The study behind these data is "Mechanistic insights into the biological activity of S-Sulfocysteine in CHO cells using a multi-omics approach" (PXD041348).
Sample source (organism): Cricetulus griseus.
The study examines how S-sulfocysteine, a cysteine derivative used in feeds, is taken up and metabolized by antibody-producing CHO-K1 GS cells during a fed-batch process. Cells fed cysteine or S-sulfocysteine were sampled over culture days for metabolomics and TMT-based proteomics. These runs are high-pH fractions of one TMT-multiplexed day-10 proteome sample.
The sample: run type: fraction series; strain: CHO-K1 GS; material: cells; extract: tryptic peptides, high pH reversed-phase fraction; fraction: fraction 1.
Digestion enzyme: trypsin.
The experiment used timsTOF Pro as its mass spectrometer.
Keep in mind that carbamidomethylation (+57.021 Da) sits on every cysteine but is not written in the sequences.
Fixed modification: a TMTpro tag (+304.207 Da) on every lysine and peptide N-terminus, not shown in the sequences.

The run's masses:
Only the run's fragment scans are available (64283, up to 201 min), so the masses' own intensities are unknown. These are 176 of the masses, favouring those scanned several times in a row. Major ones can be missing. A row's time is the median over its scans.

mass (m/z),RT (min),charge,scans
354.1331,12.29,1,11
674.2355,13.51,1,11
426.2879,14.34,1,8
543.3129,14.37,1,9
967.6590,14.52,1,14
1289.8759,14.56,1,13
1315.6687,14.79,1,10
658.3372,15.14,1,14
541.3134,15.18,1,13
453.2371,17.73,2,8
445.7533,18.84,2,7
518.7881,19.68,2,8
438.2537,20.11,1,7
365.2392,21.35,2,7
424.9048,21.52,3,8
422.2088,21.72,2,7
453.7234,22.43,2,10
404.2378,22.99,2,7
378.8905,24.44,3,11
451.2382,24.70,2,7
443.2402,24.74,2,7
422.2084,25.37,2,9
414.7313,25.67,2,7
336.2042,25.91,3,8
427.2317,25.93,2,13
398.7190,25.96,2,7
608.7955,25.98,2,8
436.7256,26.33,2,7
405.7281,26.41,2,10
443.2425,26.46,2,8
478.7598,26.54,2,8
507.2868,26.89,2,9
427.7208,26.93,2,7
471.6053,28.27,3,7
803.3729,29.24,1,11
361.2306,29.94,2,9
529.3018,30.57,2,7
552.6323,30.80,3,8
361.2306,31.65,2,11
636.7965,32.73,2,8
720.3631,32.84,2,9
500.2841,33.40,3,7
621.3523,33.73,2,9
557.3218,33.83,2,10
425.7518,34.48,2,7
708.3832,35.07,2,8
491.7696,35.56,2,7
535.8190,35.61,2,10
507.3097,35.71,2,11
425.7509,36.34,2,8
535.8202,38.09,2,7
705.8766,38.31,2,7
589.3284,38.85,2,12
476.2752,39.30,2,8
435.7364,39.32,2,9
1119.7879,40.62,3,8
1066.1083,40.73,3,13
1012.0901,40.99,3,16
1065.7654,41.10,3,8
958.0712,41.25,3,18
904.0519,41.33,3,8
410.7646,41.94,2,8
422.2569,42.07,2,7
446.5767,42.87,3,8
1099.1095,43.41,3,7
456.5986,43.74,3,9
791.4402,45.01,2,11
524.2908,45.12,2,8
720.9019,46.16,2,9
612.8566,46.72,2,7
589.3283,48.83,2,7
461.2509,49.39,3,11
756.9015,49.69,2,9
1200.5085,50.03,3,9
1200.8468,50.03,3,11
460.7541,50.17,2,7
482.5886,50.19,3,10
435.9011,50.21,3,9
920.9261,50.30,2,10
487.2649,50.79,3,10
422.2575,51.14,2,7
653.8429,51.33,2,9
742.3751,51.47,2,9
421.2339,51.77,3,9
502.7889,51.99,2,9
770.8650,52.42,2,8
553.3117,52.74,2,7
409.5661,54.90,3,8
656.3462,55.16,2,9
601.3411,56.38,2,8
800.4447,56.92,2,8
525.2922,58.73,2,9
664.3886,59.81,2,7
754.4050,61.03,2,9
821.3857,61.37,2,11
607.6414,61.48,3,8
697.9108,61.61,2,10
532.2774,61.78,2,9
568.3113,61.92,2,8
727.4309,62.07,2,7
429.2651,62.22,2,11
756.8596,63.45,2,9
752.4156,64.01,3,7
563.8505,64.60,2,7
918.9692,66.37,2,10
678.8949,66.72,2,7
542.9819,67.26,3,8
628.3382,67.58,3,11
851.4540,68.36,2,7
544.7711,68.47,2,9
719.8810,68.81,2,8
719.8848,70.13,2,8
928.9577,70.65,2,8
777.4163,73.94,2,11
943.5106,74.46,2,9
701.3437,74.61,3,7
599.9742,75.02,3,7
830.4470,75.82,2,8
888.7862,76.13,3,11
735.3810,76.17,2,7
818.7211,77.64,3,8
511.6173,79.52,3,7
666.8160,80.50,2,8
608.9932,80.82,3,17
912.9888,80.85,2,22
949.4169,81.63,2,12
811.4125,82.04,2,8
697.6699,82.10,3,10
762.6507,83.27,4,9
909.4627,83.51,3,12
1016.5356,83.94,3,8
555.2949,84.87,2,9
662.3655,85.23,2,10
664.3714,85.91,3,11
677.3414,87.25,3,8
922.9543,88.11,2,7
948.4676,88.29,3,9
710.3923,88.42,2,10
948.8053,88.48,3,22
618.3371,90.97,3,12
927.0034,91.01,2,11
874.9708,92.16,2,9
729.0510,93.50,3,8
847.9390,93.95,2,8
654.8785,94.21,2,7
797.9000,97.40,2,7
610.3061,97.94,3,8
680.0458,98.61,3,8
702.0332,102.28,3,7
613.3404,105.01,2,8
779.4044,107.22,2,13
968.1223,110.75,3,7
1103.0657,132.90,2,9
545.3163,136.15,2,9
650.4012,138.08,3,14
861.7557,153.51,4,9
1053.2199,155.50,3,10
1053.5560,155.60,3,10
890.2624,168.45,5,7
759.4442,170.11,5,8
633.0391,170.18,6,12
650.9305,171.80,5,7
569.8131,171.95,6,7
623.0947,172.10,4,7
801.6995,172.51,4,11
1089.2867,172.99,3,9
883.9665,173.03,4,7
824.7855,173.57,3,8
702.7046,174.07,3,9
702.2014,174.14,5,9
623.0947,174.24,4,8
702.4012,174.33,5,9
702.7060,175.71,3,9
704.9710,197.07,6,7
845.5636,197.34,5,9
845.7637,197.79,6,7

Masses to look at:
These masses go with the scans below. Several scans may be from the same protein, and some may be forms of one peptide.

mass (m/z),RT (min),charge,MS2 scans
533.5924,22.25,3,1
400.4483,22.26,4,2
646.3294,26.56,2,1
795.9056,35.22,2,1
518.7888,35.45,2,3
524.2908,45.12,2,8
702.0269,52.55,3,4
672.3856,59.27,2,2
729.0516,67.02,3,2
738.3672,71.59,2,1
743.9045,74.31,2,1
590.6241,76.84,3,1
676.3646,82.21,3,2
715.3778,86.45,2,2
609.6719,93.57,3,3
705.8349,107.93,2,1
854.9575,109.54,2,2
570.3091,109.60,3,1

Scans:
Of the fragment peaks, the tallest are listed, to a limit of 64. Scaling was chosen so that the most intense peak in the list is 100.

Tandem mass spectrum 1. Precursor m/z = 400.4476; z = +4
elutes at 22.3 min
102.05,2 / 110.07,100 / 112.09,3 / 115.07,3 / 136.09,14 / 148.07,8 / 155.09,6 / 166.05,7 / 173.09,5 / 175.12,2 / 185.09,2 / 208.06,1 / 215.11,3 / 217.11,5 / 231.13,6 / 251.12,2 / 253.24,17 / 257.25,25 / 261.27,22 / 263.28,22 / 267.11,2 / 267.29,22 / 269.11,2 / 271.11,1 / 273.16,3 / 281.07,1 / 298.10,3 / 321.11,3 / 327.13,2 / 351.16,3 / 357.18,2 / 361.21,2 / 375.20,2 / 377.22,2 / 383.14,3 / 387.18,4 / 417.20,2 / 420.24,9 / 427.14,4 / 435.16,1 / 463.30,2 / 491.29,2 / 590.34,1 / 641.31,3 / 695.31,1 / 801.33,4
Putative peptide: DAVAHCHEAER (0.99)
From: E3 SUMO-protein ligase RanBP2 (Ranbp2, A0A8C2QC64)
Fragment annotation:
102.05,2 = none / 110.07,100 = Imm-H / 112.09,3 = Imm-R-NH3 / 115.07,3 = none / 136.09,14 = none / 148.07,8 = none / 155.09,6 = none / 166.05,7 = none / 173.09,5 = none / 175.12,2 = y_1+ / 185.09,2 = none / 208.06,1 = none / 215.11,3 = none / 217.11,5 = none / 231.13,6 = none / 251.12,2 = none / 253.24,17 = none / 257.25,25 = none / 261.27,22 = none / 263.28,22 = none / 267.11,2 = none / 267.29,22 = none / 269.11,2 = none / 271.11,1 = none / 273.16,3 = none / 281.07,1 = none / 298.10,3 = none / 321.11,3 = none / 327.13,2 = none / 351.16,3 = none / 357.18,2 = none / 361.21,2 = none / 375.20,2 = y_3+ / 377.22,2 = none / 383.14,3 = none / 387.18,4 = none / 417.20,2 = none / 420.24,9 = b_1+ / 427.14,4 = none / 435.16,1 = none / 463.30,2 = none / 491.29,2 = b_2+ / 590.34,1 = b_3+ / 641.31,3 = y_5+ / 695.31,1 = none / 801.33,4 = y_6+

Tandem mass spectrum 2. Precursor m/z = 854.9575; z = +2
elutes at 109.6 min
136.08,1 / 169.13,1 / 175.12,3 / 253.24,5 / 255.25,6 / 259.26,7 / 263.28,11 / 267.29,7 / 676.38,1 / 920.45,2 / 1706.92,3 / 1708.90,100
Putative peptide: EEIIPVAAEYDR (0.90)
From: Medium-chain specific acyl-CoA dehydrogenase, mitochondrial (Acadm, A0A9J7F7Y3)
Fragment annotation:
136.08,1 = Imm-Y / 169.13,1 = none / 175.12,3 = y_1+ / 253.24,5 = none / 255.25,6 = none / 259.26,7 = none / 263.28,11 = none / 267.29,7 = none / 676.38,1 = b_3+ / 920.45,2 = y_8+ / 1706.92,3 = none / 1708.90,100 = precursor+

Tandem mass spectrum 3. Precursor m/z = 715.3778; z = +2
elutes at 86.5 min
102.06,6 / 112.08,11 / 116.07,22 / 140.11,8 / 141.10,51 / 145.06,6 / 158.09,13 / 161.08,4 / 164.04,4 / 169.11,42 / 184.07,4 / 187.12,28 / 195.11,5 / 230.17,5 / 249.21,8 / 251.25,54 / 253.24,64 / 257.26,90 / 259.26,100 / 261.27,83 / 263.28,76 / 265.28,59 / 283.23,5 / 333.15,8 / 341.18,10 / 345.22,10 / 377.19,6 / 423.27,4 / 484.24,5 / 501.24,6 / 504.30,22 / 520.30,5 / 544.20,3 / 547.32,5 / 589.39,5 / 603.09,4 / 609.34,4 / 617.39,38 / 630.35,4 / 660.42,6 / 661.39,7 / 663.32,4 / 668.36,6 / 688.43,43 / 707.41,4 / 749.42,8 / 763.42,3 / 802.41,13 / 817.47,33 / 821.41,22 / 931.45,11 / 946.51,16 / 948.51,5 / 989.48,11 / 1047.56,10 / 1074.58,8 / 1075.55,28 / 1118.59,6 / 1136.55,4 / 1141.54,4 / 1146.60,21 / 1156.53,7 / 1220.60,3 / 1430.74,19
Putative peptide: QALAEEEAPAP (0.99)
From: Mitochondrial inner membrane m-AAA protease component paraplegin (Spg7, G3GRR9)
Fragment annotation:
102.06,6 = none / 112.08,11 = none / 116.07,22 = y_1+ / 140.11,8 = none / 141.10,51 = none / 145.06,6 = none / 158.09,13 = none / 161.08,4 = none / 164.04,4 = none / 169.11,42 = none / 184.07,4 = none / 187.12,28 = none / 195.11,5 = none / 230.17,5 = none / 249.21,8 = none / 251.25,54 = none / 253.24,64 = none / 257.26,90 = none / 259.26,100 = none / 261.27,83 = none / 263.28,76 = none / 265.28,59 = none / 283.23,5 = none / 333.15,8 = none / 341.18,10 = none / 345.22,10 = none / 377.19,6 = none / 423.27,4 = none / 484.24,5 = y_5+ / 501.24,6 = none / 504.30,22 = b_2+ / 520.30,5 = none / 544.20,3 = none / 547.32,5 = none / 589.39,5 = a_3+ / 603.09,4 = none / 609.34,4 = none / 617.39,38 = b_3+ / 630.35,4 = none / 660.42,6 = none / 661.39,7 = none / 663.32,4 = none / 668.36,6 = none / 688.43,43 = b_4+ / 707.41,4 = none / 749.42,8 = none / 763.42,3 = none / 802.41,13 = none / 817.47,33 = b_5+ / 821.41,22 = none / 931.45,11 = none / 946.51,16 = b_6+ / 948.51,5 = none / 989.48,11 = none / 1047.56,10 = a_7+ / 1074.58,8 = none / 1075.55,28 = b_7+ / 1118.59,6 = a_8+ / 1136.55,4 = none / 1141.54,4 = none / 1146.60,21 = b_8+ / 1156.53,7 = none / 1220.60,3 = none / 1430.74,19 = none

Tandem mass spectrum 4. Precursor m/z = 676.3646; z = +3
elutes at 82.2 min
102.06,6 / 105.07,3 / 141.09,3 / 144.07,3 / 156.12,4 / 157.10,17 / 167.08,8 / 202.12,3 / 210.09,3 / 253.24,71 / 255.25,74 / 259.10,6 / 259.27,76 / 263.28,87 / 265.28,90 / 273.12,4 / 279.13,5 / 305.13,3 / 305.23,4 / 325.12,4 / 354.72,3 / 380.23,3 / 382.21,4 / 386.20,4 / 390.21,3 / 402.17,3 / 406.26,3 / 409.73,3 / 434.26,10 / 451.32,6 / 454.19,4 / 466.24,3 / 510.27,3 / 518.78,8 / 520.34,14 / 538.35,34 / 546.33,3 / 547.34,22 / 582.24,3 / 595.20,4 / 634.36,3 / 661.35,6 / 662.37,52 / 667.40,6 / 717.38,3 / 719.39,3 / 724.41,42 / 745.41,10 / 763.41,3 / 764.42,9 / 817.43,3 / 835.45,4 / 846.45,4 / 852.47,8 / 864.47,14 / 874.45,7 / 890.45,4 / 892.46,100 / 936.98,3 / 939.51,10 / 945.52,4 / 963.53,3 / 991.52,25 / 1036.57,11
Putative peptide: EIDTEVPSQGESK (0.99)
From: E3 SUMO-protein ligase RanBP2 (Ranbp2, A0A8C2QC64)
Fragment annotation:
102.06,6 = none / 105.07,3 = none / 141.09,3 = none / 144.07,3 = none / 156.12,4 = none / 157.10,17 = none / 167.08,8 = none / 202.12,3 = none / 210.09,3 = none / 253.24,71 = none / 255.25,74 = none / 259.10,6 = none / 259.27,76 = none / 263.28,87 = none / 265.28,90 = none / 273.12,4 = int. SQG / 279.13,5 = none / 305.13,3 = none / 305.23,4 = none / 325.12,4 = none / 354.72,3 = none / 380.23,3 = none / 382.21,4 = none / 386.20,4 = none / 390.21,3 = none / 402.17,3 = none / 406.26,3 = a_1+ / 409.73,3 = none / 434.26,10 = b_1+ / 451.32,6 = y_1+ / 454.19,4 = none / 466.24,3 = none / 510.27,3 = y_7-NH3++ / 518.78,8 = y_7++ / 520.34,14 = y_2-H2O+ / 538.35,34 = y_2+ / 546.33,3 = none / 547.34,22 = b_2+ / 582.24,3 = none / 595.20,4 = none / 634.36,3 = a_3+ / 661.35,6 = none / 662.37,52 = b_3+ / 667.40,6 = y_3+ / 717.38,3 = none / 719.39,3 = none / 724.41,42 = y_4+ / 745.41,10 = b_4-H2O+ / 763.41,3 = b_4+ / 764.42,9 = none / 817.43,3 = none / 835.45,4 = y_5-NH3+ / 846.45,4 = none / 852.47,8 = y_5+ / 864.47,14 = a_5+ / 874.45,7 = b_5-H2O+ / 890.45,4 = none / 892.46,100 = b_5+ / 936.98,3 = none / 939.51,10 = y_6+ / 945.52,4 = none / 963.53,3 = a_6+ / 991.52,25 = b_6+ / 1036.57,11 = y_7+

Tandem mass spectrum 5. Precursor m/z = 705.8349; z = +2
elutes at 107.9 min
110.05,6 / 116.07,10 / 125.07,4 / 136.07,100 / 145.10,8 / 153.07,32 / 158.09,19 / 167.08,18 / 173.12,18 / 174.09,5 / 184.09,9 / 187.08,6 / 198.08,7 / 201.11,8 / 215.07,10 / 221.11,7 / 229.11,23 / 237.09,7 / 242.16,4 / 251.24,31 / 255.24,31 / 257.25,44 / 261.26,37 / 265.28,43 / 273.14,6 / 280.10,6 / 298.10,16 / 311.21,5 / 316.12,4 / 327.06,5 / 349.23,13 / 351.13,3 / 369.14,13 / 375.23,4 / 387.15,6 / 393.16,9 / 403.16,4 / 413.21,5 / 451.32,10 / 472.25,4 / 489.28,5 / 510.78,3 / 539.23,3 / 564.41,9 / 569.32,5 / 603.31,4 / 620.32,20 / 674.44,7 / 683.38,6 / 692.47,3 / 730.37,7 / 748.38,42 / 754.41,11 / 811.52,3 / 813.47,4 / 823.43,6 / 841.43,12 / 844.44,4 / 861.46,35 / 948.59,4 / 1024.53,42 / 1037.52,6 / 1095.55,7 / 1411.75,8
Putative peptide: no peptide assigned

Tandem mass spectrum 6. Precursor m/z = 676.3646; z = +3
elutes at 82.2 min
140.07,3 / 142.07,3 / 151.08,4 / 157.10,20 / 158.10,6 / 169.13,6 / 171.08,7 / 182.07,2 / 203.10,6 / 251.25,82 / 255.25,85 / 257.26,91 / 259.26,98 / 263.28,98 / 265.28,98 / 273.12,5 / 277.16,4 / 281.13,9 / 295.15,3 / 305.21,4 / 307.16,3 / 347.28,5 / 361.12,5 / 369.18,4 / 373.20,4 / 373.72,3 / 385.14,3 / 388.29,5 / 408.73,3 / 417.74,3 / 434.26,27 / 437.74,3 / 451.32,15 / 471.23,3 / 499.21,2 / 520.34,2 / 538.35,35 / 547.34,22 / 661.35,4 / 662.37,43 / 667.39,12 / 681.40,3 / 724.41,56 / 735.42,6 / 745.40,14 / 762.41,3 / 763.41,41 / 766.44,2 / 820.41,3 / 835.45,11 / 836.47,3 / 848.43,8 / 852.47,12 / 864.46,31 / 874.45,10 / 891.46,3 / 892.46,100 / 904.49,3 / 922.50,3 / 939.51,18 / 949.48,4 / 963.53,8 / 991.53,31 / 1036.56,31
Same precursor as scan 4 and at about the same time. Shared peaks include that scan's b_6+, y_1+, y_2+, y_3+, y_4+, y_5+, y_6+ and y_7+.
Putative peptide: EIDTEVPSQGESK (0.99)
From: E3 SUMO-protein ligase RanBP2 (Ranbp2, A0A8C2QC64)
Fragment annotation:
140.07,3 = none / 142.07,3 = none / 151.08,4 = none / 157.10,20 = none / 158.10,6 = none / 169.13,6 = none / 171.08,7 = none / 182.07,2 = none / 203.10,6 = none / 251.25,82 = none / 255.25,85 = none / 257.26,91 = none / 259.26,98 = none / 263.28,98 = none / 265.28,98 = none / 273.12,5 = none / 277.16,4 = none / 281.13,9 = none / 295.15,3 = none / 305.21,4 = tag ion / 307.16,3 = none / 347.28,5 = none / 361.12,5 = none / 369.18,4 = none / 373.20,4 = none / 373.72,3 = none / 385.14,3 = none / 388.29,5 = none / 408.73,3 = none / 417.74,3 = y_5-H2O++ / 434.26,27 = b_1+ / 437.74,3 = none / 451.32,15 = y_1+ / 471.23,3 = none / 499.21,2 = int. PSQGE / 520.34,2 = y_2-H2O+ / 538.35,35 = y_2+ / 547.34,22 = b_2+ / 661.35,4 = none / 662.37,43 = b_3+ / 667.39,12 = y_3+ / 681.40,3 = none / 724.41,56 = y_4+ / 735.42,6 = a_4+ / 745.40,14 = b_4-H2O+ / 762.41,3 = none / 763.41,41 = b_4+ / 766.44,2 = none / 820.41,3 = none / 835.45,11 = y_5-NH3+ / 836.47,3 = none / 848.43,8 = none / 852.47,12 = y_5+ / 864.46,31 = a_5+ / 874.45,10 = b_5-H2O+ / 891.46,3 = none / 892.46,100 = b_5+ / 904.49,3 = none / 922.50,3 = none / 939.51,18 = y_6+ / 949.48,4 = none / 963.53,8 = a_6+ / 991.53,31 = b_6+ / 1036.56,31 = y_7+

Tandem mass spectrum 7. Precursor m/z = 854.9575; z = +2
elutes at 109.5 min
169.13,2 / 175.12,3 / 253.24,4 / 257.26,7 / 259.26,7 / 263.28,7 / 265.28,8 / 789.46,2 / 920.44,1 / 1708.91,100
Putative peptide: EEIIPVAAEYDR (0.60)
From: Medium-chain specific acyl-CoA dehydrogenase, mitochondrial (Acadm, A0A9J7F7Y3), if the peptide is right
Fragment annotation:
169.13,2 = none / 175.12,3 = y_1+ / 253.24,4 = none / 257.26,7 = none / 259.26,7 = none / 263.28,7 = none / 265.28,8 = none / 789.46,2 = b_4+ / 920.44,1 = y_8+ / 1708.91,100 = precursor+

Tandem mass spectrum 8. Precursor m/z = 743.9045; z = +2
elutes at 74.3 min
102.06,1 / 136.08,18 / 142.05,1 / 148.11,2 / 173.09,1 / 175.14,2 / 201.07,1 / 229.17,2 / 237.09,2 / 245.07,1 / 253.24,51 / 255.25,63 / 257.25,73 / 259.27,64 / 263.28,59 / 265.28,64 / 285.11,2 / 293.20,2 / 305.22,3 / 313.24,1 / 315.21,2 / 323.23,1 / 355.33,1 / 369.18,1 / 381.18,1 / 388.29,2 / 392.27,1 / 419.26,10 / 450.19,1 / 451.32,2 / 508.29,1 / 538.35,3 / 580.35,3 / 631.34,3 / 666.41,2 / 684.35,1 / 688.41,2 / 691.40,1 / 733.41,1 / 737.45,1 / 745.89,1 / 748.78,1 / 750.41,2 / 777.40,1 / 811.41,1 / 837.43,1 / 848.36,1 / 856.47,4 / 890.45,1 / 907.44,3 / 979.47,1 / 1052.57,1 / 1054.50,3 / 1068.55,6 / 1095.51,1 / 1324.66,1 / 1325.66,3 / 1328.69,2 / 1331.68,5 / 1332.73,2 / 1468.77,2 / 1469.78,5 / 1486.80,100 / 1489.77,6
Putative peptide: NPDFEEK (0.85)
From: DDHD domain containing 1 (A0A8C2LVV3)
Fragment annotation:
102.06,1 = none / 136.08,18 = none / 142.05,1 = none / 148.11,2 = none / 173.09,1 = none / 175.14,2 = none / 201.07,1 = none / 229.17,2 = none / 237.09,2 = none / 245.07,1 = none / 253.24,51 = none / 255.25,63 = none / 257.25,73 = none / 259.27,64 = none / 263.28,59 = none / 265.28,64 = none / 285.11,2 = none / 293.20,2 = none / 305.22,3 = tag ion / 313.24,1 = none / 315.21,2 = none / 323.23,1 = none / 355.33,1 = none / 369.18,1 = none / 381.18,1 = none / 388.29,2 = none / 392.27,1 = none / 419.26,10 = b_1+ / 450.19,1 = none / 451.32,2 = y_1+ / 508.29,1 = none / 538.35,3 = none / 580.35,3 = y_2+ / 631.34,3 = b_3+ / 666.41,2 = none / 684.35,1 = none / 688.41,2 = none / 691.40,1 = y_3-H2O+ / 733.41,1 = none / 737.45,1 = none / 745.89,1 = none / 748.78,1 = none / 750.41,2 = none / 777.40,1 = none / 811.41,1 = none / 837.43,1 = none / 848.36,1 = none / 856.47,4 = y_4+ / 890.45,1 = none / 907.44,3 = b_5+ / 979.47,1 = none / 1052.57,1 = none / 1054.50,3 = none / 1068.55,6 = y_6+ / 1095.51,1 = none / 1324.66,1 = none / 1325.66,3 = none / 1328.69,2 = none / 1331.68,5 = none / 1332.73,2 = none / 1468.77,2 = none / 1469.78,5 = none / 1486.80,100 = precursor+ / 1489.77,6 = none

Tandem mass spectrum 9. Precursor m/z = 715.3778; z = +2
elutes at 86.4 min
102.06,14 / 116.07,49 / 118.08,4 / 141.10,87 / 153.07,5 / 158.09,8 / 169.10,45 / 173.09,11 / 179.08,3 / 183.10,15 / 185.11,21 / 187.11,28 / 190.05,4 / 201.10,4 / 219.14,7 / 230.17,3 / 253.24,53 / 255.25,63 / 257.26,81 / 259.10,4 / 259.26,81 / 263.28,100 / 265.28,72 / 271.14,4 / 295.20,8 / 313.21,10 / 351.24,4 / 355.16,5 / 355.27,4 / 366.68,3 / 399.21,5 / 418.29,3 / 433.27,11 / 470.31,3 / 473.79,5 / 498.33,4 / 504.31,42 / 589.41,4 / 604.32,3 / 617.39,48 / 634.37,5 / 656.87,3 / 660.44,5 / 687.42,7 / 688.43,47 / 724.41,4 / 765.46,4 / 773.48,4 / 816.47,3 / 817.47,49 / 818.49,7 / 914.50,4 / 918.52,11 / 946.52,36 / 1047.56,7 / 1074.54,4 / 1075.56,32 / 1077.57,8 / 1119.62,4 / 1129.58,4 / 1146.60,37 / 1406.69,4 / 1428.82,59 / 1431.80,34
Same precursor as scan 3 and at about the same time. Shared peaks include that scan's b_2+, b_3+, b_4+, b_5+, b_6+, b_7+, b_8+ and y_1+.
Putative peptide: QALAEEEAPAP (0.99)
From: Mitochondrial inner membrane m-AAA protease component paraplegin (Spg7, G3GRR9)
Fragment annotation:
102.06,14 = Imm-E / 116.07,49 = y_1+ / 118.08,4 = none / 141.10,87 = none / 153.07,5 = none / 158.09,8 = none / 169.10,45 = y_2-H2O+ / 173.09,11 = none / 179.08,3 = none / 183.10,15 = none / 185.11,21 = none / 187.11,28 = none / 190.05,4 = none / 201.10,4 = none / 219.14,7 = none / 230.17,3 = none / 253.24,53 = none / 255.25,63 = none / 257.26,81 = none / 259.10,4 = none / 259.26,81 = none / 263.28,100 = none / 265.28,72 = none / 271.14,4 = none / 295.20,8 = none / 313.21,10 = none / 351.24,4 = none / 355.16,5 = none / 355.27,4 = none / 366.68,3 = none / 399.21,5 = none / 418.29,3 = none / 433.27,11 = b_1+ / 470.31,3 = none / 473.79,5 = none / 498.33,4 = none / 504.31,42 = b_2+ / 589.41,4 = a_3+ / 604.32,3 = none / 617.39,48 = b_3+ / 634.37,5 = none / 656.87,3 = none / 660.44,5 = none / 687.42,7 = none / 688.43,47 = b_4+ / 724.41,4 = none / 765.46,4 = none / 773.48,4 = none / 816.47,3 = none / 817.47,49 = b_5+ / 818.49,7 = none / 914.50,4 = none / 918.52,11 = a_6+ / 946.52,36 = b_6+ / 1047.56,7 = a_7+ / 1074.54,4 = none / 1075.56,32 = b_7+ / 1077.57,8 = none / 1119.62,4 = none / 1129.58,4 = b_8-NH3+ / 1146.60,37 = b_8+ / 1406.69,4 = none / 1428.82,59 = none / 1431.80,34 = none

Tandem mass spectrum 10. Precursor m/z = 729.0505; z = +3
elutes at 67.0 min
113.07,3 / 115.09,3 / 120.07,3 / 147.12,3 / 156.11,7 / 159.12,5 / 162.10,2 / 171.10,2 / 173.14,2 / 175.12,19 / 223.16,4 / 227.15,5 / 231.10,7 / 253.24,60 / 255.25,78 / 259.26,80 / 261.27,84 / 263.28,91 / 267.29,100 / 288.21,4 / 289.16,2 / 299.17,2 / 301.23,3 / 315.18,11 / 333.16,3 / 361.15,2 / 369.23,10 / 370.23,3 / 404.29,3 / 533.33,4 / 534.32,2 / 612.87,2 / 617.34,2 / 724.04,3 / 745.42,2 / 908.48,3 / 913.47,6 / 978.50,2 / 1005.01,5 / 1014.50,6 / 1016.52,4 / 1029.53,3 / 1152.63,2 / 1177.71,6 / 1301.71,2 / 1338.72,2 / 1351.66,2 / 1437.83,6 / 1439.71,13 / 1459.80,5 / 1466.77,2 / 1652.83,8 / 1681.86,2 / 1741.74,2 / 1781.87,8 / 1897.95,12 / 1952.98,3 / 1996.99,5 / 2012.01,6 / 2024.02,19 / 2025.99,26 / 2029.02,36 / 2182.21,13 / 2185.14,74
Putative peptide: VEPDKCESQTDIR (0.90)
From: E3 SUMO-protein ligase RanBP2 (Ranbp2, A0A8C2QC64)
Fragment annotation:
113.07,3 = none / 115.09,3 = none / 120.07,3 = none / 147.12,3 = none / 156.11,7 = none / 159.12,5 = none / 162.10,2 = none / 171.10,2 = none / 173.14,2 = none / 175.12,19 = y_1+ / 223.16,4 = none / 227.15,5 = none / 231.10,7 = none / 253.24,60 = none / 255.25,78 = none / 259.26,80 = none / 261.27,84 = none / 263.28,91 = none / 267.29,100 = none / 288.21,4 = y_2+ / 289.16,2 = none / 299.17,2 = none / 301.23,3 = none / 315.18,11 = none / 333.16,3 = none / 361.15,2 = none / 369.23,10 = none / 370.23,3 = none / 404.29,3 = b_1+ / 533.33,4 = b_2+ / 534.32,2 = none / 612.87,2 = none / 617.34,2 = none / 724.04,3 = none / 745.42,2 = b_4+ / 908.48,3 = none / 913.47,6 = none / 978.50,2 = none / 1005.01,5 = none / 1014.50,6 = none / 1016.52,4 = none / 1029.53,3 = none / 1152.63,2 = none / 1177.71,6 = b_5+ / 1301.71,2 = none / 1338.72,2 = none / 1351.66,2 = none / 1437.83,6 = none / 1439.71,13 = none / 1459.80,5 = none / 1466.77,2 = b_7+ / 1652.83,8 = y_11+ / 1681.86,2 = b_9+ / 1741.74,2 = none / 1781.87,8 = y_12+ / 1897.95,12 = b_11+ / 1952.98,3 = none / 1996.99,5 = none / 2012.01,6 = none / 2024.02,19 = none / 2025.99,26 = none / 2029.02,36 = none / 2182.21,13 = none / 2185.14,74 = none

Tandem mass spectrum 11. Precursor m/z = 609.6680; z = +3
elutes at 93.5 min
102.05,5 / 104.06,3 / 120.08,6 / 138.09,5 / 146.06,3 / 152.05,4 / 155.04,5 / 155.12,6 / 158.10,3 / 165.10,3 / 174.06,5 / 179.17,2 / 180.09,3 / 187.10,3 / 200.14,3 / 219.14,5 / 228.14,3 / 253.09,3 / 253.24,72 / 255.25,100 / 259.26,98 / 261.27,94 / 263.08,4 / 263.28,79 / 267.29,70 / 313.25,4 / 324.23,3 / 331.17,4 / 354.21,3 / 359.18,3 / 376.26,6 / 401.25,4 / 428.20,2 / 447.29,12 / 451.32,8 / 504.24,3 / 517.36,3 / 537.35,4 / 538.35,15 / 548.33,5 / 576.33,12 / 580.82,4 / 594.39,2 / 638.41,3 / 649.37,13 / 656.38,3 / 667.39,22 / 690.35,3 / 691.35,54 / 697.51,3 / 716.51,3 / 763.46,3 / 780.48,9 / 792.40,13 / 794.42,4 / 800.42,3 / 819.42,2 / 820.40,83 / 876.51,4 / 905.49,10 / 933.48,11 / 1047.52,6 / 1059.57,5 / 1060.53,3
Putative peptide: AAEDELNIESK (0.99)
From: Mitochondrial inner membrane m-AAA protease component paraplegin (Spg7, G3GRR9)
Fragment annotation:
102.05,5 = none / 104.06,3 = none / 120.08,6 = none / 138.09,5 = none / 146.06,3 = none / 152.05,4 = none / 155.04,5 = none / 155.12,6 = none / 158.10,3 = none / 165.10,3 = none / 174.06,5 = none / 179.17,2 = none / 180.09,3 = none / 187.10,3 = none / 200.14,3 = none / 219.14,5 = none / 228.14,3 = none / 253.09,3 = none / 253.24,72 = none / 255.25,100 = none / 259.26,98 = none / 261.27,94 = none / 263.08,4 = none / 263.28,79 = none / 267.29,70 = none / 313.25,4 = none / 324.23,3 = none / 331.17,4 = none / 354.21,3 = none / 359.18,3 = none / 376.26,6 = b_1+ / 401.25,4 = none / 428.20,2 = none / 447.29,12 = b_2+ / 451.32,8 = y_1+ / 504.24,3 = none / 517.36,3 = none / 537.35,4 = none / 538.35,15 = y_2+ / 548.33,5 = a_3+ / 576.33,12 = b_3+ / 580.82,4 = none / 594.39,2 = none / 638.41,3 = none / 649.37,13 = y_3-H2O+ / 656.38,3 = none / 667.39,22 = y_3+ / 690.35,3 = none / 691.35,54 = b_4+ / 697.51,3 = none / 716.51,3 = none / 763.46,3 = y_4-NH3+ / 780.48,9 = y_4+ / 792.40,13 = a_5+ / 794.42,4 = none / 800.42,3 = none / 819.42,2 = none / 820.40,83 = b_5+ / 876.51,4 = y_5-H2O+ / 905.49,10 = a_6+ / 933.48,11 = b_6+ / 1047.52,6 = b_7+ / 1059.57,5 = none / 1060.53,3 = none

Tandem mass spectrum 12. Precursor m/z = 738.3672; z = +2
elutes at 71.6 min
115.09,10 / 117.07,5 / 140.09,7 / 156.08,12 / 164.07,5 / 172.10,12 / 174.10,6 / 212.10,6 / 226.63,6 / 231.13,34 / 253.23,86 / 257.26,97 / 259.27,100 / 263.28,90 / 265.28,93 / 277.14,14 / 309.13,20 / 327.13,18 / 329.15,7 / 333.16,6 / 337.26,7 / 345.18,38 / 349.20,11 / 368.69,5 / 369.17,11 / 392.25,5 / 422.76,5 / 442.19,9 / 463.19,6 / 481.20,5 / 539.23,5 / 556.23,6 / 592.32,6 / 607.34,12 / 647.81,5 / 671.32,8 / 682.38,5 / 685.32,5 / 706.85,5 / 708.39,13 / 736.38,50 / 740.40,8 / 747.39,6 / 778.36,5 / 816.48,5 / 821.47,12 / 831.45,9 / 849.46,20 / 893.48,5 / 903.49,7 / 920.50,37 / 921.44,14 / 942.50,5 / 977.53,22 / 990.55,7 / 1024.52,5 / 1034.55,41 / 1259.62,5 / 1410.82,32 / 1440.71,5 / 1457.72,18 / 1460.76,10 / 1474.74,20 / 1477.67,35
Putative peptide: SSQELAGGPGDGP (0.99)
From: Transcription intermediary factor 1-beta (Trim28, A0A9J7GN51)
Fragment annotation:
115.09,10 = none / 117.07,5 = none / 140.09,7 = none / 156.08,12 = none / 164.07,5 = none / 172.10,12 = none / 174.10,6 = none / 212.10,6 = int. GGP / 226.63,6 = none / 231.13,34 = none / 253.23,86 = none / 257.26,97 = none / 259.27,100 = none / 263.28,90 = none / 265.28,93 = none / 277.14,14 = none / 309.13,20 = none / 327.13,18 = y_4-H2O+ / 329.15,7 = none / 333.16,6 = none / 337.26,7 = none / 345.18,38 = none / 349.20,11 = none / 368.69,5 = none / 369.17,11 = none / 392.25,5 = b_1+ / 422.76,5 = none / 442.19,9 = y_5+ / 463.19,6 = none / 481.20,5 = y_6-H2O+ / 539.23,5 = none / 556.23,6 = y_7+ / 592.32,6 = none / 607.34,12 = b_3+ / 647.81,5 = none / 671.32,8 = none / 682.38,5 = none / 685.32,5 = none / 706.85,5 = none / 708.39,13 = none / 736.38,50 = b_4+ / 740.40,8 = none / 747.39,6 = none / 778.36,5 = none / 816.48,5 = none / 821.47,12 = a_5+ / 831.45,9 = b_5-H2O+ / 849.46,20 = b_5+ / 893.48,5 = none / 903.49,7 = none / 920.50,37 = b_6+ / 921.44,14 = none / 942.50,5 = none / 977.53,22 = b_7+ / 990.55,7 = none / 1024.52,5 = none / 1034.55,41 = b_8+ / 1259.62,5 = none / 1410.82,32 = none / 1440.71,5 = none / 1457.72,18 = none / 1460.76,10 = none / 1474.74,20 = none / 1477.67,35 = none

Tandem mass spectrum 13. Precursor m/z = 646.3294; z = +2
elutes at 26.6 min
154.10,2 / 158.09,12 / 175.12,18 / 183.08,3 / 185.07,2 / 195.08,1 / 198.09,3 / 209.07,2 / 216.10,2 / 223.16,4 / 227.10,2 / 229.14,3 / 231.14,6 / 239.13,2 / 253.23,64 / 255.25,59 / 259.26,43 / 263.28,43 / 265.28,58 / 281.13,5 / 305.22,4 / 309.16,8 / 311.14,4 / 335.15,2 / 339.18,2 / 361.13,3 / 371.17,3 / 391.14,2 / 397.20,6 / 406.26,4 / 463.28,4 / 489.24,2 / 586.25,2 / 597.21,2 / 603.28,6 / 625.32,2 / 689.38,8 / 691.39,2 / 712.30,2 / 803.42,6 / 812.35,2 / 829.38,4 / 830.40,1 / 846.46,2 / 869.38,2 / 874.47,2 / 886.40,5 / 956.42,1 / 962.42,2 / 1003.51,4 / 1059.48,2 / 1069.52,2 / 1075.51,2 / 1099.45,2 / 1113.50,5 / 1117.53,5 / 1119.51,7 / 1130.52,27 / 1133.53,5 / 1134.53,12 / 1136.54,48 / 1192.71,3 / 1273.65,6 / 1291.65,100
Putative peptide: TGPENAQDR (0.90)
From: E3 SUMO-protein ligase RanBP2 (Ranbp2, A0A8C2QC64)
Fragment annotation:
154.10,2 = none / 158.09,12 = y_1-NH3+ / 175.12,18 = y_1+ / 183.08,3 = none / 185.07,2 = none / 195.08,1 = none / 198.09,3 = none / 209.07,2 = none / 216.10,2 = none / 223.16,4 = none / 227.10,2 = none / 229.14,3 = none / 231.14,6 = none / 239.13,2 = none / 253.23,64 = none / 255.25,59 = none / 259.26,43 = none / 263.28,43 = none / 265.28,58 = none / 281.13,5 = none / 305.22,4 = none / 309.16,8 = none / 311.14,4 = none / 335.15,2 = none / 339.18,2 = none / 361.13,3 = none / 371.17,3 = none / 391.14,2 = none / 397.20,6 = none / 406.26,4 = b_1+ / 463.28,4 = b_2+ / 489.24,2 = y_4+ / 586.25,2 = y_5-NH3+ / 597.21,2 = none / 603.28,6 = y_5+ / 625.32,2 = none / 689.38,8 = b_4+ / 691.39,2 = none / 712.30,2 = none / 803.42,6 = b_5+ / 812.35,2 = y_7-NH3+ / 829.38,4 = y_7+ / 830.40,1 = none / 846.46,2 = a_6+ / 869.38,2 = y_8-NH3+ / 874.47,2 = b_6+ / 886.40,5 = y_8+ / 956.42,1 = none / 962.42,2 = none / 1003.51,4 = none / 1059.48,2 = none / 1069.52,2 = none / 1075.51,2 = none / 1099.45,2 = none / 1113.50,5 = none / 1117.53,5 = b_8+ / 1119.51,7 = none / 1130.52,27 = none / 1133.53,5 = none / 1134.53,12 = none / 1136.54,48 = none / 1192.71,3 = none / 1273.65,6 = none / 1291.65,100 = precursor+

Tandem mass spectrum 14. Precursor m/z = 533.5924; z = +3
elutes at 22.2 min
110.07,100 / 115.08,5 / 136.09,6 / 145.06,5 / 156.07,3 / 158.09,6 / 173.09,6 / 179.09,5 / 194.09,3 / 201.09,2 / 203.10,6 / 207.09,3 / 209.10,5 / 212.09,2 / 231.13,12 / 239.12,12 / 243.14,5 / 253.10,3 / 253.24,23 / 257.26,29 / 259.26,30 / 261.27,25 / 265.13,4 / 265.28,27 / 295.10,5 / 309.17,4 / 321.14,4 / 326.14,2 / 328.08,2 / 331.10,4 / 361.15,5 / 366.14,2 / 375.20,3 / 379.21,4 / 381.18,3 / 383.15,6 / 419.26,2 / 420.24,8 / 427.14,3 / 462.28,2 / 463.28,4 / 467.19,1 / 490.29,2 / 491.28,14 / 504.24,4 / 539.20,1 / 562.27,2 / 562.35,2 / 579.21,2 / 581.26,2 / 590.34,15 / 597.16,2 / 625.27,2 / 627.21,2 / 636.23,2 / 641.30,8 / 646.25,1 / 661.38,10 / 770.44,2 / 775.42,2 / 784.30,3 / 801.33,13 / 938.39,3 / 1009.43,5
The same neutral mass as scan 1, at another charge and at about the same time. The peaks in common include that scan's b_1+, b_2+, b_3+, y_3+, y_5+ and y_6+.
Putative peptide: DAVAHCHEAER (0.99)
From: E3 SUMO-protein ligase RanBP2 (Ranbp2, A0A8C2QC64)
Fragment annotation:
110.07,100 = Imm-H / 115.08,5 = none / 136.09,6 = none / 145.06,5 = none / 156.07,3 = none / 158.09,6 = none / 173.09,6 = none / 179.09,5 = none / 194.09,3 = none / 201.09,2 = none / 203.10,6 = none / 207.09,3 = none / 209.10,5 = none / 212.09,2 = none / 231.13,12 = none / 239.12,12 = none / 243.14,5 = none / 253.10,3 = none / 253.24,23 = none / 257.26,29 = none / 259.26,30 = none / 261.27,25 = none / 265.13,4 = none / 265.28,27 = none / 295.10,5 = none / 309.17,4 = none / 321.14,4 = none / 326.14,2 = none / 328.08,2 = none / 331.10,4 = none / 361.15,5 = none / 366.14,2 = none / 375.20,3 = y_3+ / 379.21,4 = int. AVAH / 381.18,3 = none / 383.15,6 = none / 419.26,2 = none / 420.24,8 = b_1+ / 427.14,3 = none / 462.28,2 = none / 463.28,4 = a_2+ / 467.19,1 = int. HEAE / 490.29,2 = none / 491.28,14 = b_2+ / 504.24,4 = y_4+ / 539.20,1 = none / 562.27,2 = none / 562.35,2 = a_3+ / 579.21,2 = none / 581.26,2 = none / 590.34,15 = b_3+ / 597.16,2 = none / 625.27,2 = none / 627.21,2 = none / 636.23,2 = none / 641.30,8 = y_5+ / 646.25,1 = none / 661.38,10 = b_4+ / 770.44,2 = none / 775.42,2 = none / 784.30,3 = y_6-NH3+ / 801.33,13 = y_6+ / 938.39,3 = y_7+ / 1009.43,5 = y_8+

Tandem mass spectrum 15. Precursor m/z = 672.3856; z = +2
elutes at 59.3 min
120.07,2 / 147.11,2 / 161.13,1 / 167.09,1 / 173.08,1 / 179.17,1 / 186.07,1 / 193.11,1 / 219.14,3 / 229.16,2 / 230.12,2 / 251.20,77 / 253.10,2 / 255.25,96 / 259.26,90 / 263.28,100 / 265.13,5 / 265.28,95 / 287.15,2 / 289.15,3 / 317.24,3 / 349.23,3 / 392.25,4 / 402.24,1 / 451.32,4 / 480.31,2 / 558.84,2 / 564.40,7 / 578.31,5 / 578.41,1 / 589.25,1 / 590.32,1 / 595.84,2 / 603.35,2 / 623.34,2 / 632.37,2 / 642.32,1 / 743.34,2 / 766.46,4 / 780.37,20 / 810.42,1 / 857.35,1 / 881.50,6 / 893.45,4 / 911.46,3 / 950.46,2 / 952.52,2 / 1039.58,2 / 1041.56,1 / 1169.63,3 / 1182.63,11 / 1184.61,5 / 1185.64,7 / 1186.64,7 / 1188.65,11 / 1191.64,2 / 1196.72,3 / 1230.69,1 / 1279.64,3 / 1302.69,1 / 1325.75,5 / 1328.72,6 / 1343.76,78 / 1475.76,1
Putative peptide: SADSDIK (0.90)
From: E3 SUMO-protein ligase RanBP2 (Ranbp2, A0A8C2QC64)
Fragment annotation:
120.07,2 = none / 147.11,2 = none / 161.13,1 = none / 167.09,1 = none / 173.08,1 = none / 179.17,1 = none / 186.07,1 = none / 193.11,1 = none / 219.14,3 = none / 229.16,2 = none / 230.12,2 = none / 251.20,77 = none / 253.10,2 = none / 255.25,96 = none / 259.26,90 = none / 263.28,100 = none / 265.13,5 = none / 265.28,95 = none / 287.15,2 = none / 289.15,3 = none / 317.24,3 = none / 349.23,3 = none / 392.25,4 = b_1+ / 402.24,1 = none / 451.32,4 = y_1+ / 480.31,2 = none / 558.84,2 = none / 564.40,7 = y_2+ / 578.31,5 = b_3+ / 578.41,1 = none / 589.25,1 = none / 590.32,1 = none / 595.84,2 = none / 603.35,2 = none / 623.34,2 = none / 632.37,2 = none / 642.32,1 = none / 743.34,2 = none / 766.46,4 = y_4+ / 780.37,20 = b_5+ / 810.42,1 = none / 857.35,1 = none / 881.50,6 = y_5+ / 893.45,4 = b_6+ / 911.46,3 = none / 950.46,2 = none / 952.52,2 = y_6+ / 1039.58,2 = none / 1041.56,1 = none / 1169.63,3 = none / 1182.63,11 = none / 1184.61,5 = none / 1185.64,7 = none / 1186.64,7 = none / 1188.65,11 = none / 1191.64,2 = none / 1196.72,3 = none / 1230.69,1 = none / 1279.64,3 = none / 1302.69,1 = none / 1325.75,5 = none / 1328.72,6 = none / 1343.76,78 = precursor+ / 1475.76,1 = none

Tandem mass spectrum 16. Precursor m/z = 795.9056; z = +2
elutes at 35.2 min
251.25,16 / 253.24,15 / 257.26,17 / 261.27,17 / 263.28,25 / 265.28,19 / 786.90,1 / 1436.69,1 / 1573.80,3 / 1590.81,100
Putative peptide: SEESDSNSK (0.60)
From: E3 SUMO-protein ligase RanBP2 (Ranbp2, A0A8C2QC64), if the peptide is right
Fragment annotation:
251.25,16 = none / 253.24,15 = none / 257.26,17 = none / 261.27,17 = none / 263.28,25 = none / 265.28,19 = none / 786.90,1 = precursor-H2O++ / 1436.69,1 = none / 1573.80,3 = none / 1590.81,100 = precursor+

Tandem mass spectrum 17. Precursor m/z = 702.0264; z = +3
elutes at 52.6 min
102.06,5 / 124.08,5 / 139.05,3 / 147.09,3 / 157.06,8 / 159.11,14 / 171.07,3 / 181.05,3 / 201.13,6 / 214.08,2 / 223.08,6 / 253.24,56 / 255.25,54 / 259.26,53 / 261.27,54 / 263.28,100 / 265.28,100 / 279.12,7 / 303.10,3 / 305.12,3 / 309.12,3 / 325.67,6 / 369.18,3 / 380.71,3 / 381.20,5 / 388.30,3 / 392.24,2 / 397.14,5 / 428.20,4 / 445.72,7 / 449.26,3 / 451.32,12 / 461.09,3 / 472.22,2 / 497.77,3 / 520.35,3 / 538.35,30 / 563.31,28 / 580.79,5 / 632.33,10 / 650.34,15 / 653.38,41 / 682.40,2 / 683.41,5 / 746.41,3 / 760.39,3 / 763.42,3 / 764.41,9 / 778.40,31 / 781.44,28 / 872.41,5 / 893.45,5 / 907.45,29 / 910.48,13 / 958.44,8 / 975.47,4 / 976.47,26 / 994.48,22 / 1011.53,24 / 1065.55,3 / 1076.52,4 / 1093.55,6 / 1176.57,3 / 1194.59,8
Putative peptide: unidentified

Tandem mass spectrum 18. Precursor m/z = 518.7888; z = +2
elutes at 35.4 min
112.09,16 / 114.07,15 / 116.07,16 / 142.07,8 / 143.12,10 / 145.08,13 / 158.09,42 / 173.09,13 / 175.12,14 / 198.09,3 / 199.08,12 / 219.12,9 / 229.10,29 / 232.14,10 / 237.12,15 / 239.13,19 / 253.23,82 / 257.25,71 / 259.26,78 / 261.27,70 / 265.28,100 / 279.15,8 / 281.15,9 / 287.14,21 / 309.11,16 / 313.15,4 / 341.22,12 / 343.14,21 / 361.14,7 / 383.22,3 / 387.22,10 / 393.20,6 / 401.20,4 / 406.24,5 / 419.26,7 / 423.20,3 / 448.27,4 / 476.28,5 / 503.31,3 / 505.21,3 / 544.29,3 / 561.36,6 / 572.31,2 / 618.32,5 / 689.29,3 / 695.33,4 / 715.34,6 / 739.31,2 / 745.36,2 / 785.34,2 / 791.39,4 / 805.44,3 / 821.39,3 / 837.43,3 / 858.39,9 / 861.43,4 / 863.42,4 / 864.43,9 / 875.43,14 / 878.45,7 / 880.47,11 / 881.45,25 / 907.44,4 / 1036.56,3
Putative peptide: unidentified

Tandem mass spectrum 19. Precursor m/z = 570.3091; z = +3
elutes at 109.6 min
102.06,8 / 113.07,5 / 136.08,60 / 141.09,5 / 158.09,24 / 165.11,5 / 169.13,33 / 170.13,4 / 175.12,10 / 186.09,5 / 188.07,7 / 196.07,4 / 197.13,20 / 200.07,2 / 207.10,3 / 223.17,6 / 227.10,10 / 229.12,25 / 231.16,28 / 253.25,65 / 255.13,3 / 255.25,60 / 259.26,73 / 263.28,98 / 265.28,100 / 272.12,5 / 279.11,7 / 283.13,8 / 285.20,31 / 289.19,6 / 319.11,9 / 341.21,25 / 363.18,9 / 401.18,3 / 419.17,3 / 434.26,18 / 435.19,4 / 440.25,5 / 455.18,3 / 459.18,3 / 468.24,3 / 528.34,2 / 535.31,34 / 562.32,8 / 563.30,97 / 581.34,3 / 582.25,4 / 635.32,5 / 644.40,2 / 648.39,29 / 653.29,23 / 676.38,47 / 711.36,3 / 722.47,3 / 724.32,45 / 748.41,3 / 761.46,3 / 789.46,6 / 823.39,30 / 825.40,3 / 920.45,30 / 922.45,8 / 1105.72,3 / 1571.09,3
Same neutral mass as scan 2, in a different charge state and at about the same time. Recurring here: that scan's b_3+, y_1+ and y_8+.
Putative peptide: EEIIPVAAEYDR (0.99)
From: Medium-chain specific acyl-CoA dehydrogenase, mitochondrial (Acadm, A0A9J7F7Y3)
Fragment annotation:
102.06,8 = Imm-E / 113.07,5 = none / 136.08,60 = Imm-Y / 141.09,5 = none / 158.09,24 = y_1-NH3+ / 165.11,5 = none / 169.13,33 = none / 170.13,4 = none / 175.12,10 = y_1+ / 186.09,5 = none / 188.07,7 = none / 196.07,4 = none / 197.13,20 = none / 200.07,2 = none / 207.10,3 = none / 223.17,6 = none / 227.10,10 = y_3++ / 229.12,25 = none / 231.16,28 = none / 253.25,65 = none / 255.13,3 = none / 255.25,60 = none / 259.26,73 = none / 263.28,98 = none / 265.28,100 = none / 272.12,5 = int. AAE / 279.11,7 = none / 283.13,8 = none / 285.20,31 = none / 289.19,6 = none / 319.11,9 = none / 341.21,25 = none / 363.18,9 = none / 401.18,3 = none / 419.17,3 = none / 434.26,18 = b_1+ / 435.19,4 = y_3-H2O+ / 440.25,5 = none / 455.18,3 = none / 459.18,3 = none / 468.24,3 = int. PVAAE / 528.34,2 = none / 535.31,34 = a_2+ / 562.32,8 = none / 563.30,97 = b_2+ / 581.34,3 = none / 582.25,4 = y_4+ / 635.32,5 = none / 644.40,2 = none / 648.39,29 = a_3+ / 653.29,23 = y_5+ / 676.38,47 = b_3+ / 711.36,3 = none / 722.47,3 = none / 724.32,45 = y_6+ / 748.41,3 = none / 761.46,3 = none / 789.46,6 = b_4+ / 823.39,30 = y_7+ / 825.40,3 = none / 920.45,30 = y_8+ / 922.45,8 = none / 1105.72,3 = none / 1571.09,3 = none

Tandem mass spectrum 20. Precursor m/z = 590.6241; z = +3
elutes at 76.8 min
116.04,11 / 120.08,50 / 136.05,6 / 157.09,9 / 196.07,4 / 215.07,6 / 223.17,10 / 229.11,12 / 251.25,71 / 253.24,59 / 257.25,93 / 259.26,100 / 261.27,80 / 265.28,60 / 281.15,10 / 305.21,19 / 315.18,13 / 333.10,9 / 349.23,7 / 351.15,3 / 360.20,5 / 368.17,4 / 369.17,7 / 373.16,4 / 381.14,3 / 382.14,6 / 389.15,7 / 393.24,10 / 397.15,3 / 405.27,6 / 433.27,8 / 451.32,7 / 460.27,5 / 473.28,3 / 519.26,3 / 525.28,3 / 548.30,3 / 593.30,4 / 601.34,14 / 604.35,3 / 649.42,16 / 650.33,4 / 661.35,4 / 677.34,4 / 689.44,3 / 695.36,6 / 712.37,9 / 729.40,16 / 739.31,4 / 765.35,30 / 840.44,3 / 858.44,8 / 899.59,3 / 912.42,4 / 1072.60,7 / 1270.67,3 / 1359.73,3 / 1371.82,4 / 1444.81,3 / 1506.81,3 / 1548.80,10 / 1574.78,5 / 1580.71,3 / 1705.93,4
Putative peptide: QCGDFEQQLANR (0.99)
From: Conserved oligomeric Golgi complex subunit 7 (Cog7, A0A8C2N0L6)
Fragment annotation:
116.04,11 = none / 120.08,50 = Imm-F / 136.05,6 = none / 157.09,9 = none / 196.07,4 = none / 215.07,6 = none / 223.17,10 = none / 229.11,12 = none / 251.25,71 = none / 253.24,59 = none / 257.25,93 = none / 259.26,100 = none / 261.27,80 = none / 265.28,60 = none / 281.15,10 = none / 305.21,19 = tag ion / 315.18,13 = none / 333.10,9 = none / 349.23,7 = none / 351.15,3 = none / 360.20,5 = y_3+ / 368.17,4 = none / 369.17,7 = none / 373.16,4 = none / 381.14,3 = none / 382.14,6 = none / 389.15,7 = none / 393.24,10 = none / 397.15,3 = none / 405.27,6 = none / 433.27,8 = b_1+ / 451.32,7 = none / 460.27,5 = none / 473.28,3 = y_4+ / 519.26,3 = none / 525.28,3 = none / 548.30,3 = none / 593.30,4 = b_2+ / 601.34,14 = y_5+ / 604.35,3 = none / 649.42,16 = none / 650.33,4 = b_3+ / 661.35,4 = none / 677.34,4 = none / 689.44,3 = none / 695.36,6 = none / 712.37,9 = y_6-NH3+ / 729.40,16 = y_6+ / 739.31,4 = none / 765.35,30 = b_4+ / 840.44,3 = y_7-H2O+ / 858.44,8 = y_7+ / 899.59,3 = none / 912.42,4 = b_5+ / 1072.60,7 = none / 1270.67,3 = none / 1359.73,3 = none / 1371.82,4 = none / 1444.81,3 = none / 1506.81,3 = none / 1548.80,10 = none / 1574.78,5 = none / 1580.71,3 = none / 1705.93,4 = none

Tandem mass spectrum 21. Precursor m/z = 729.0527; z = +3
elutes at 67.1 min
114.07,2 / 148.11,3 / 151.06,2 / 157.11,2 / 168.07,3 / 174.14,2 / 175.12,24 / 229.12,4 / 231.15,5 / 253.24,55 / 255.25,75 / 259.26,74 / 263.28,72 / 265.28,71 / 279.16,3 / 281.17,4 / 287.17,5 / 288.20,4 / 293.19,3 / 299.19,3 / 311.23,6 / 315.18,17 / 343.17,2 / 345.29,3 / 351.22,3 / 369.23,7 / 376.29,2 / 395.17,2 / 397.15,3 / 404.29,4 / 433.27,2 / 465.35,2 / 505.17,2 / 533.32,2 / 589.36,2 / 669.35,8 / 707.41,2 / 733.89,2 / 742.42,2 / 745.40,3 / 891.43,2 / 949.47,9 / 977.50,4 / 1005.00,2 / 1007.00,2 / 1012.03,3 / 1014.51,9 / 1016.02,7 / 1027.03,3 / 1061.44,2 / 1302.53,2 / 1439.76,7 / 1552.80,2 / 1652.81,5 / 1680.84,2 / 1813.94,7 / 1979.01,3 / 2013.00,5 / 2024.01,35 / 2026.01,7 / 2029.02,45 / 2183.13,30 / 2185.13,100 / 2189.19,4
The same precursor as scan 10 and at about the same time. The peaks in common include scan 10's b_1+, b_2+, b_4+, y_1+, y_2+ and y_11+.
Putative peptide: VEPDKCESQTDIR (0.90)
From: E3 SUMO-protein ligase RanBP2 (Ranbp2, A0A8C2QC64)
Fragment annotation:
114.07,2 = none / 148.11,3 = none / 151.06,2 = none / 157.11,2 = none / 168.07,3 = none / 174.14,2 = none / 175.12,24 = y_1+ / 229.12,4 = none / 231.15,5 = none / 253.24,55 = none / 255.25,75 = none / 259.26,74 = none / 263.28,72 = none / 265.28,71 = none / 279.16,3 = none / 281.17,4 = none / 287.17,5 = none / 288.20,4 = y_2+ / 293.19,3 = none / 299.19,3 = none / 311.23,6 = none / 315.18,17 = none / 343.17,2 = none / 345.29,3 = none / 351.22,3 = none / 369.23,7 = none / 376.29,2 = a_1+ / 395.17,2 = none / 397.15,3 = none / 404.29,4 = b_1+ / 433.27,2 = none / 465.35,2 = none / 505.17,2 = none / 533.32,2 = b_2+ / 589.36,2 = b_5++ / 669.35,8 = none / 707.41,2 = none / 733.89,2 = b_7++ / 742.42,2 = none / 745.40,3 = b_4+ / 891.43,2 = y_12++ / 949.47,9 = b_11++ / 977.50,4 = none / 1005.00,2 = none / 1007.00,2 = none / 1012.03,3 = none / 1014.51,9 = none / 1016.02,7 = none / 1027.03,3 = none / 1061.44,2 = none / 1302.53,2 = none / 1439.76,7 = none / 1552.80,2 = none / 1652.81,5 = y_11+ / 1680.84,2 = none / 1813.94,7 = none / 1979.01,3 = none / 2013.00,5 = none / 2024.01,35 = none / 2026.01,7 = none / 2029.02,45 = none / 2183.13,30 = none / 2185.13,100 = precursor+ / 2189.19,4 = none

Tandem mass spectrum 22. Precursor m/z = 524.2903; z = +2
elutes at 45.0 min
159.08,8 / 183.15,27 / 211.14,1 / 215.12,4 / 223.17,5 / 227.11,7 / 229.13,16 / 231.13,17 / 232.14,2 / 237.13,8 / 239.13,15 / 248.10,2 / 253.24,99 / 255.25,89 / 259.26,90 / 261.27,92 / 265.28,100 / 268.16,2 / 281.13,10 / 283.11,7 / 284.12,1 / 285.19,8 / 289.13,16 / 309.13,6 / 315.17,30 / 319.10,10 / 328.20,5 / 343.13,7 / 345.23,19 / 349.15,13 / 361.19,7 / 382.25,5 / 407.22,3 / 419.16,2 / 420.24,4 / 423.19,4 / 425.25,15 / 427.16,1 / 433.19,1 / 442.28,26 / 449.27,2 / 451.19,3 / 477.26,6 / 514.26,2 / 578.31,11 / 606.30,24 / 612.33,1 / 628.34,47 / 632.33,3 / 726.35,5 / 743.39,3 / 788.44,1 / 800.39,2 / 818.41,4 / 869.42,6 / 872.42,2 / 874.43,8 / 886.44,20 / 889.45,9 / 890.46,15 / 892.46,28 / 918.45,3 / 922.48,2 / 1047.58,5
Putative peptide: DGEPLGR (0.95)
From: E3 SUMO-protein ligase RanBP2 (Ranbp2, A0A8C2QC64)
Fragment annotation:
159.08,8 = none / 183.15,27 = none / 211.14,1 = none / 215.12,4 = y_2-NH3+ / 223.17,5 = none / 227.11,7 = none / 229.13,16 = none / 231.13,17 = none / 232.14,2 = y_2+ / 237.13,8 = none / 239.13,15 = none / 248.10,2 = none / 253.24,99 = none / 255.25,89 = none / 259.26,90 = none / 261.27,92 = none / 265.28,100 = none / 268.16,2 = none / 281.13,10 = none / 283.11,7 = none / 284.12,1 = none / 285.19,8 = none / 289.13,16 = none / 309.13,6 = none / 315.17,30 = none / 319.10,10 = none / 328.20,5 = y_3-NH3+ / 343.13,7 = none / 345.23,19 = none / 349.15,13 = none / 361.19,7 = none / 382.25,5 = none / 407.22,3 = none / 419.16,2 = none / 420.24,4 = b_1+ / 423.19,4 = none / 425.25,15 = y_4-NH3+ / 427.16,1 = none / 433.19,1 = none / 442.28,26 = y_4+ / 449.27,2 = a_2+ / 451.19,3 = none / 477.26,6 = b_2+ / 514.26,2 = none / 578.31,11 = a_3+ / 606.30,24 = b_3+ / 612.33,1 = none / 628.34,47 = y_6+ / 632.33,3 = none / 726.35,5 = none / 743.39,3 = none / 788.44,1 = none / 800.39,2 = none / 818.41,4 = none / 869.42,6 = none / 872.42,2 = none / 874.43,8 = none / 886.44,20 = none / 889.45,9 = none / 890.46,15 = none / 892.46,28 = none / 918.45,3 = none / 922.48,2 = none / 1047.58,5 = precursor+

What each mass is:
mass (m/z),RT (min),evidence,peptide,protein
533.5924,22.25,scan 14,DAVAHCHEAER,Ranbp2
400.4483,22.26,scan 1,DAVAHCHEAER,Ranbp2
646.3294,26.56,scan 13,TGPENAQDR,Ranbp2
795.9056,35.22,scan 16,SEESDSNSK (uncertain),"Ranbp2, if the peptide is right"
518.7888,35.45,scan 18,no label,-
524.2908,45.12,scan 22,DGEPLGR,Ranbp2
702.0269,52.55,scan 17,no label,-
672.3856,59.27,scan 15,SADSDIK,Ranbp2
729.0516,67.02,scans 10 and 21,VEPDKCESQTDIR,Ranbp2
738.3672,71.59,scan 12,SSQELAGGPGDGP,Trim28
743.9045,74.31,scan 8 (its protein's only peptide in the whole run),NPDFEEK,DDHD domain containing 1 (A0A8C2LVV3) (rests on one peptide)
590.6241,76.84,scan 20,QCGDFEQQLANR,Cog7
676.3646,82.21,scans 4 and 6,EIDTEVPSQGESK,Ranbp2
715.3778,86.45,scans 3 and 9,QALAEEEAPAP,Spg7
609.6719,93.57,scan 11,AAEDELNIESK,Spg7
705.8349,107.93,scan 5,no label,-
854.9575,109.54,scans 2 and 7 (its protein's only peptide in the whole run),EEIIPVAAEYDR,Acadm (rests on one peptide)
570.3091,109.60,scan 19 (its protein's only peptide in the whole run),EEIIPVAAEYDR,Acadm (rests on one peptide)

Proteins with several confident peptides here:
- Scans 1, 4, 6, 10, 13, 14, 15, 21 and 22: 6 peptides of E3 SUMO-protein ligase RanBP2 (Ranbp2, A0A8C2QC64). These scans cover residues 183-193, 770-776, 1398-1406, 2451-2463, 2699-2711 and 2943-2949 of its 3094 residues. Scan 16 may belong here too.
- Scans 3, 9 and 11: 2 peptides of Mitochondrial inner membrane m-AAA protease component paraplegin (Spg7, G3GRR9). These scans cover residues 228-238 and 771-781 of its 781 residues.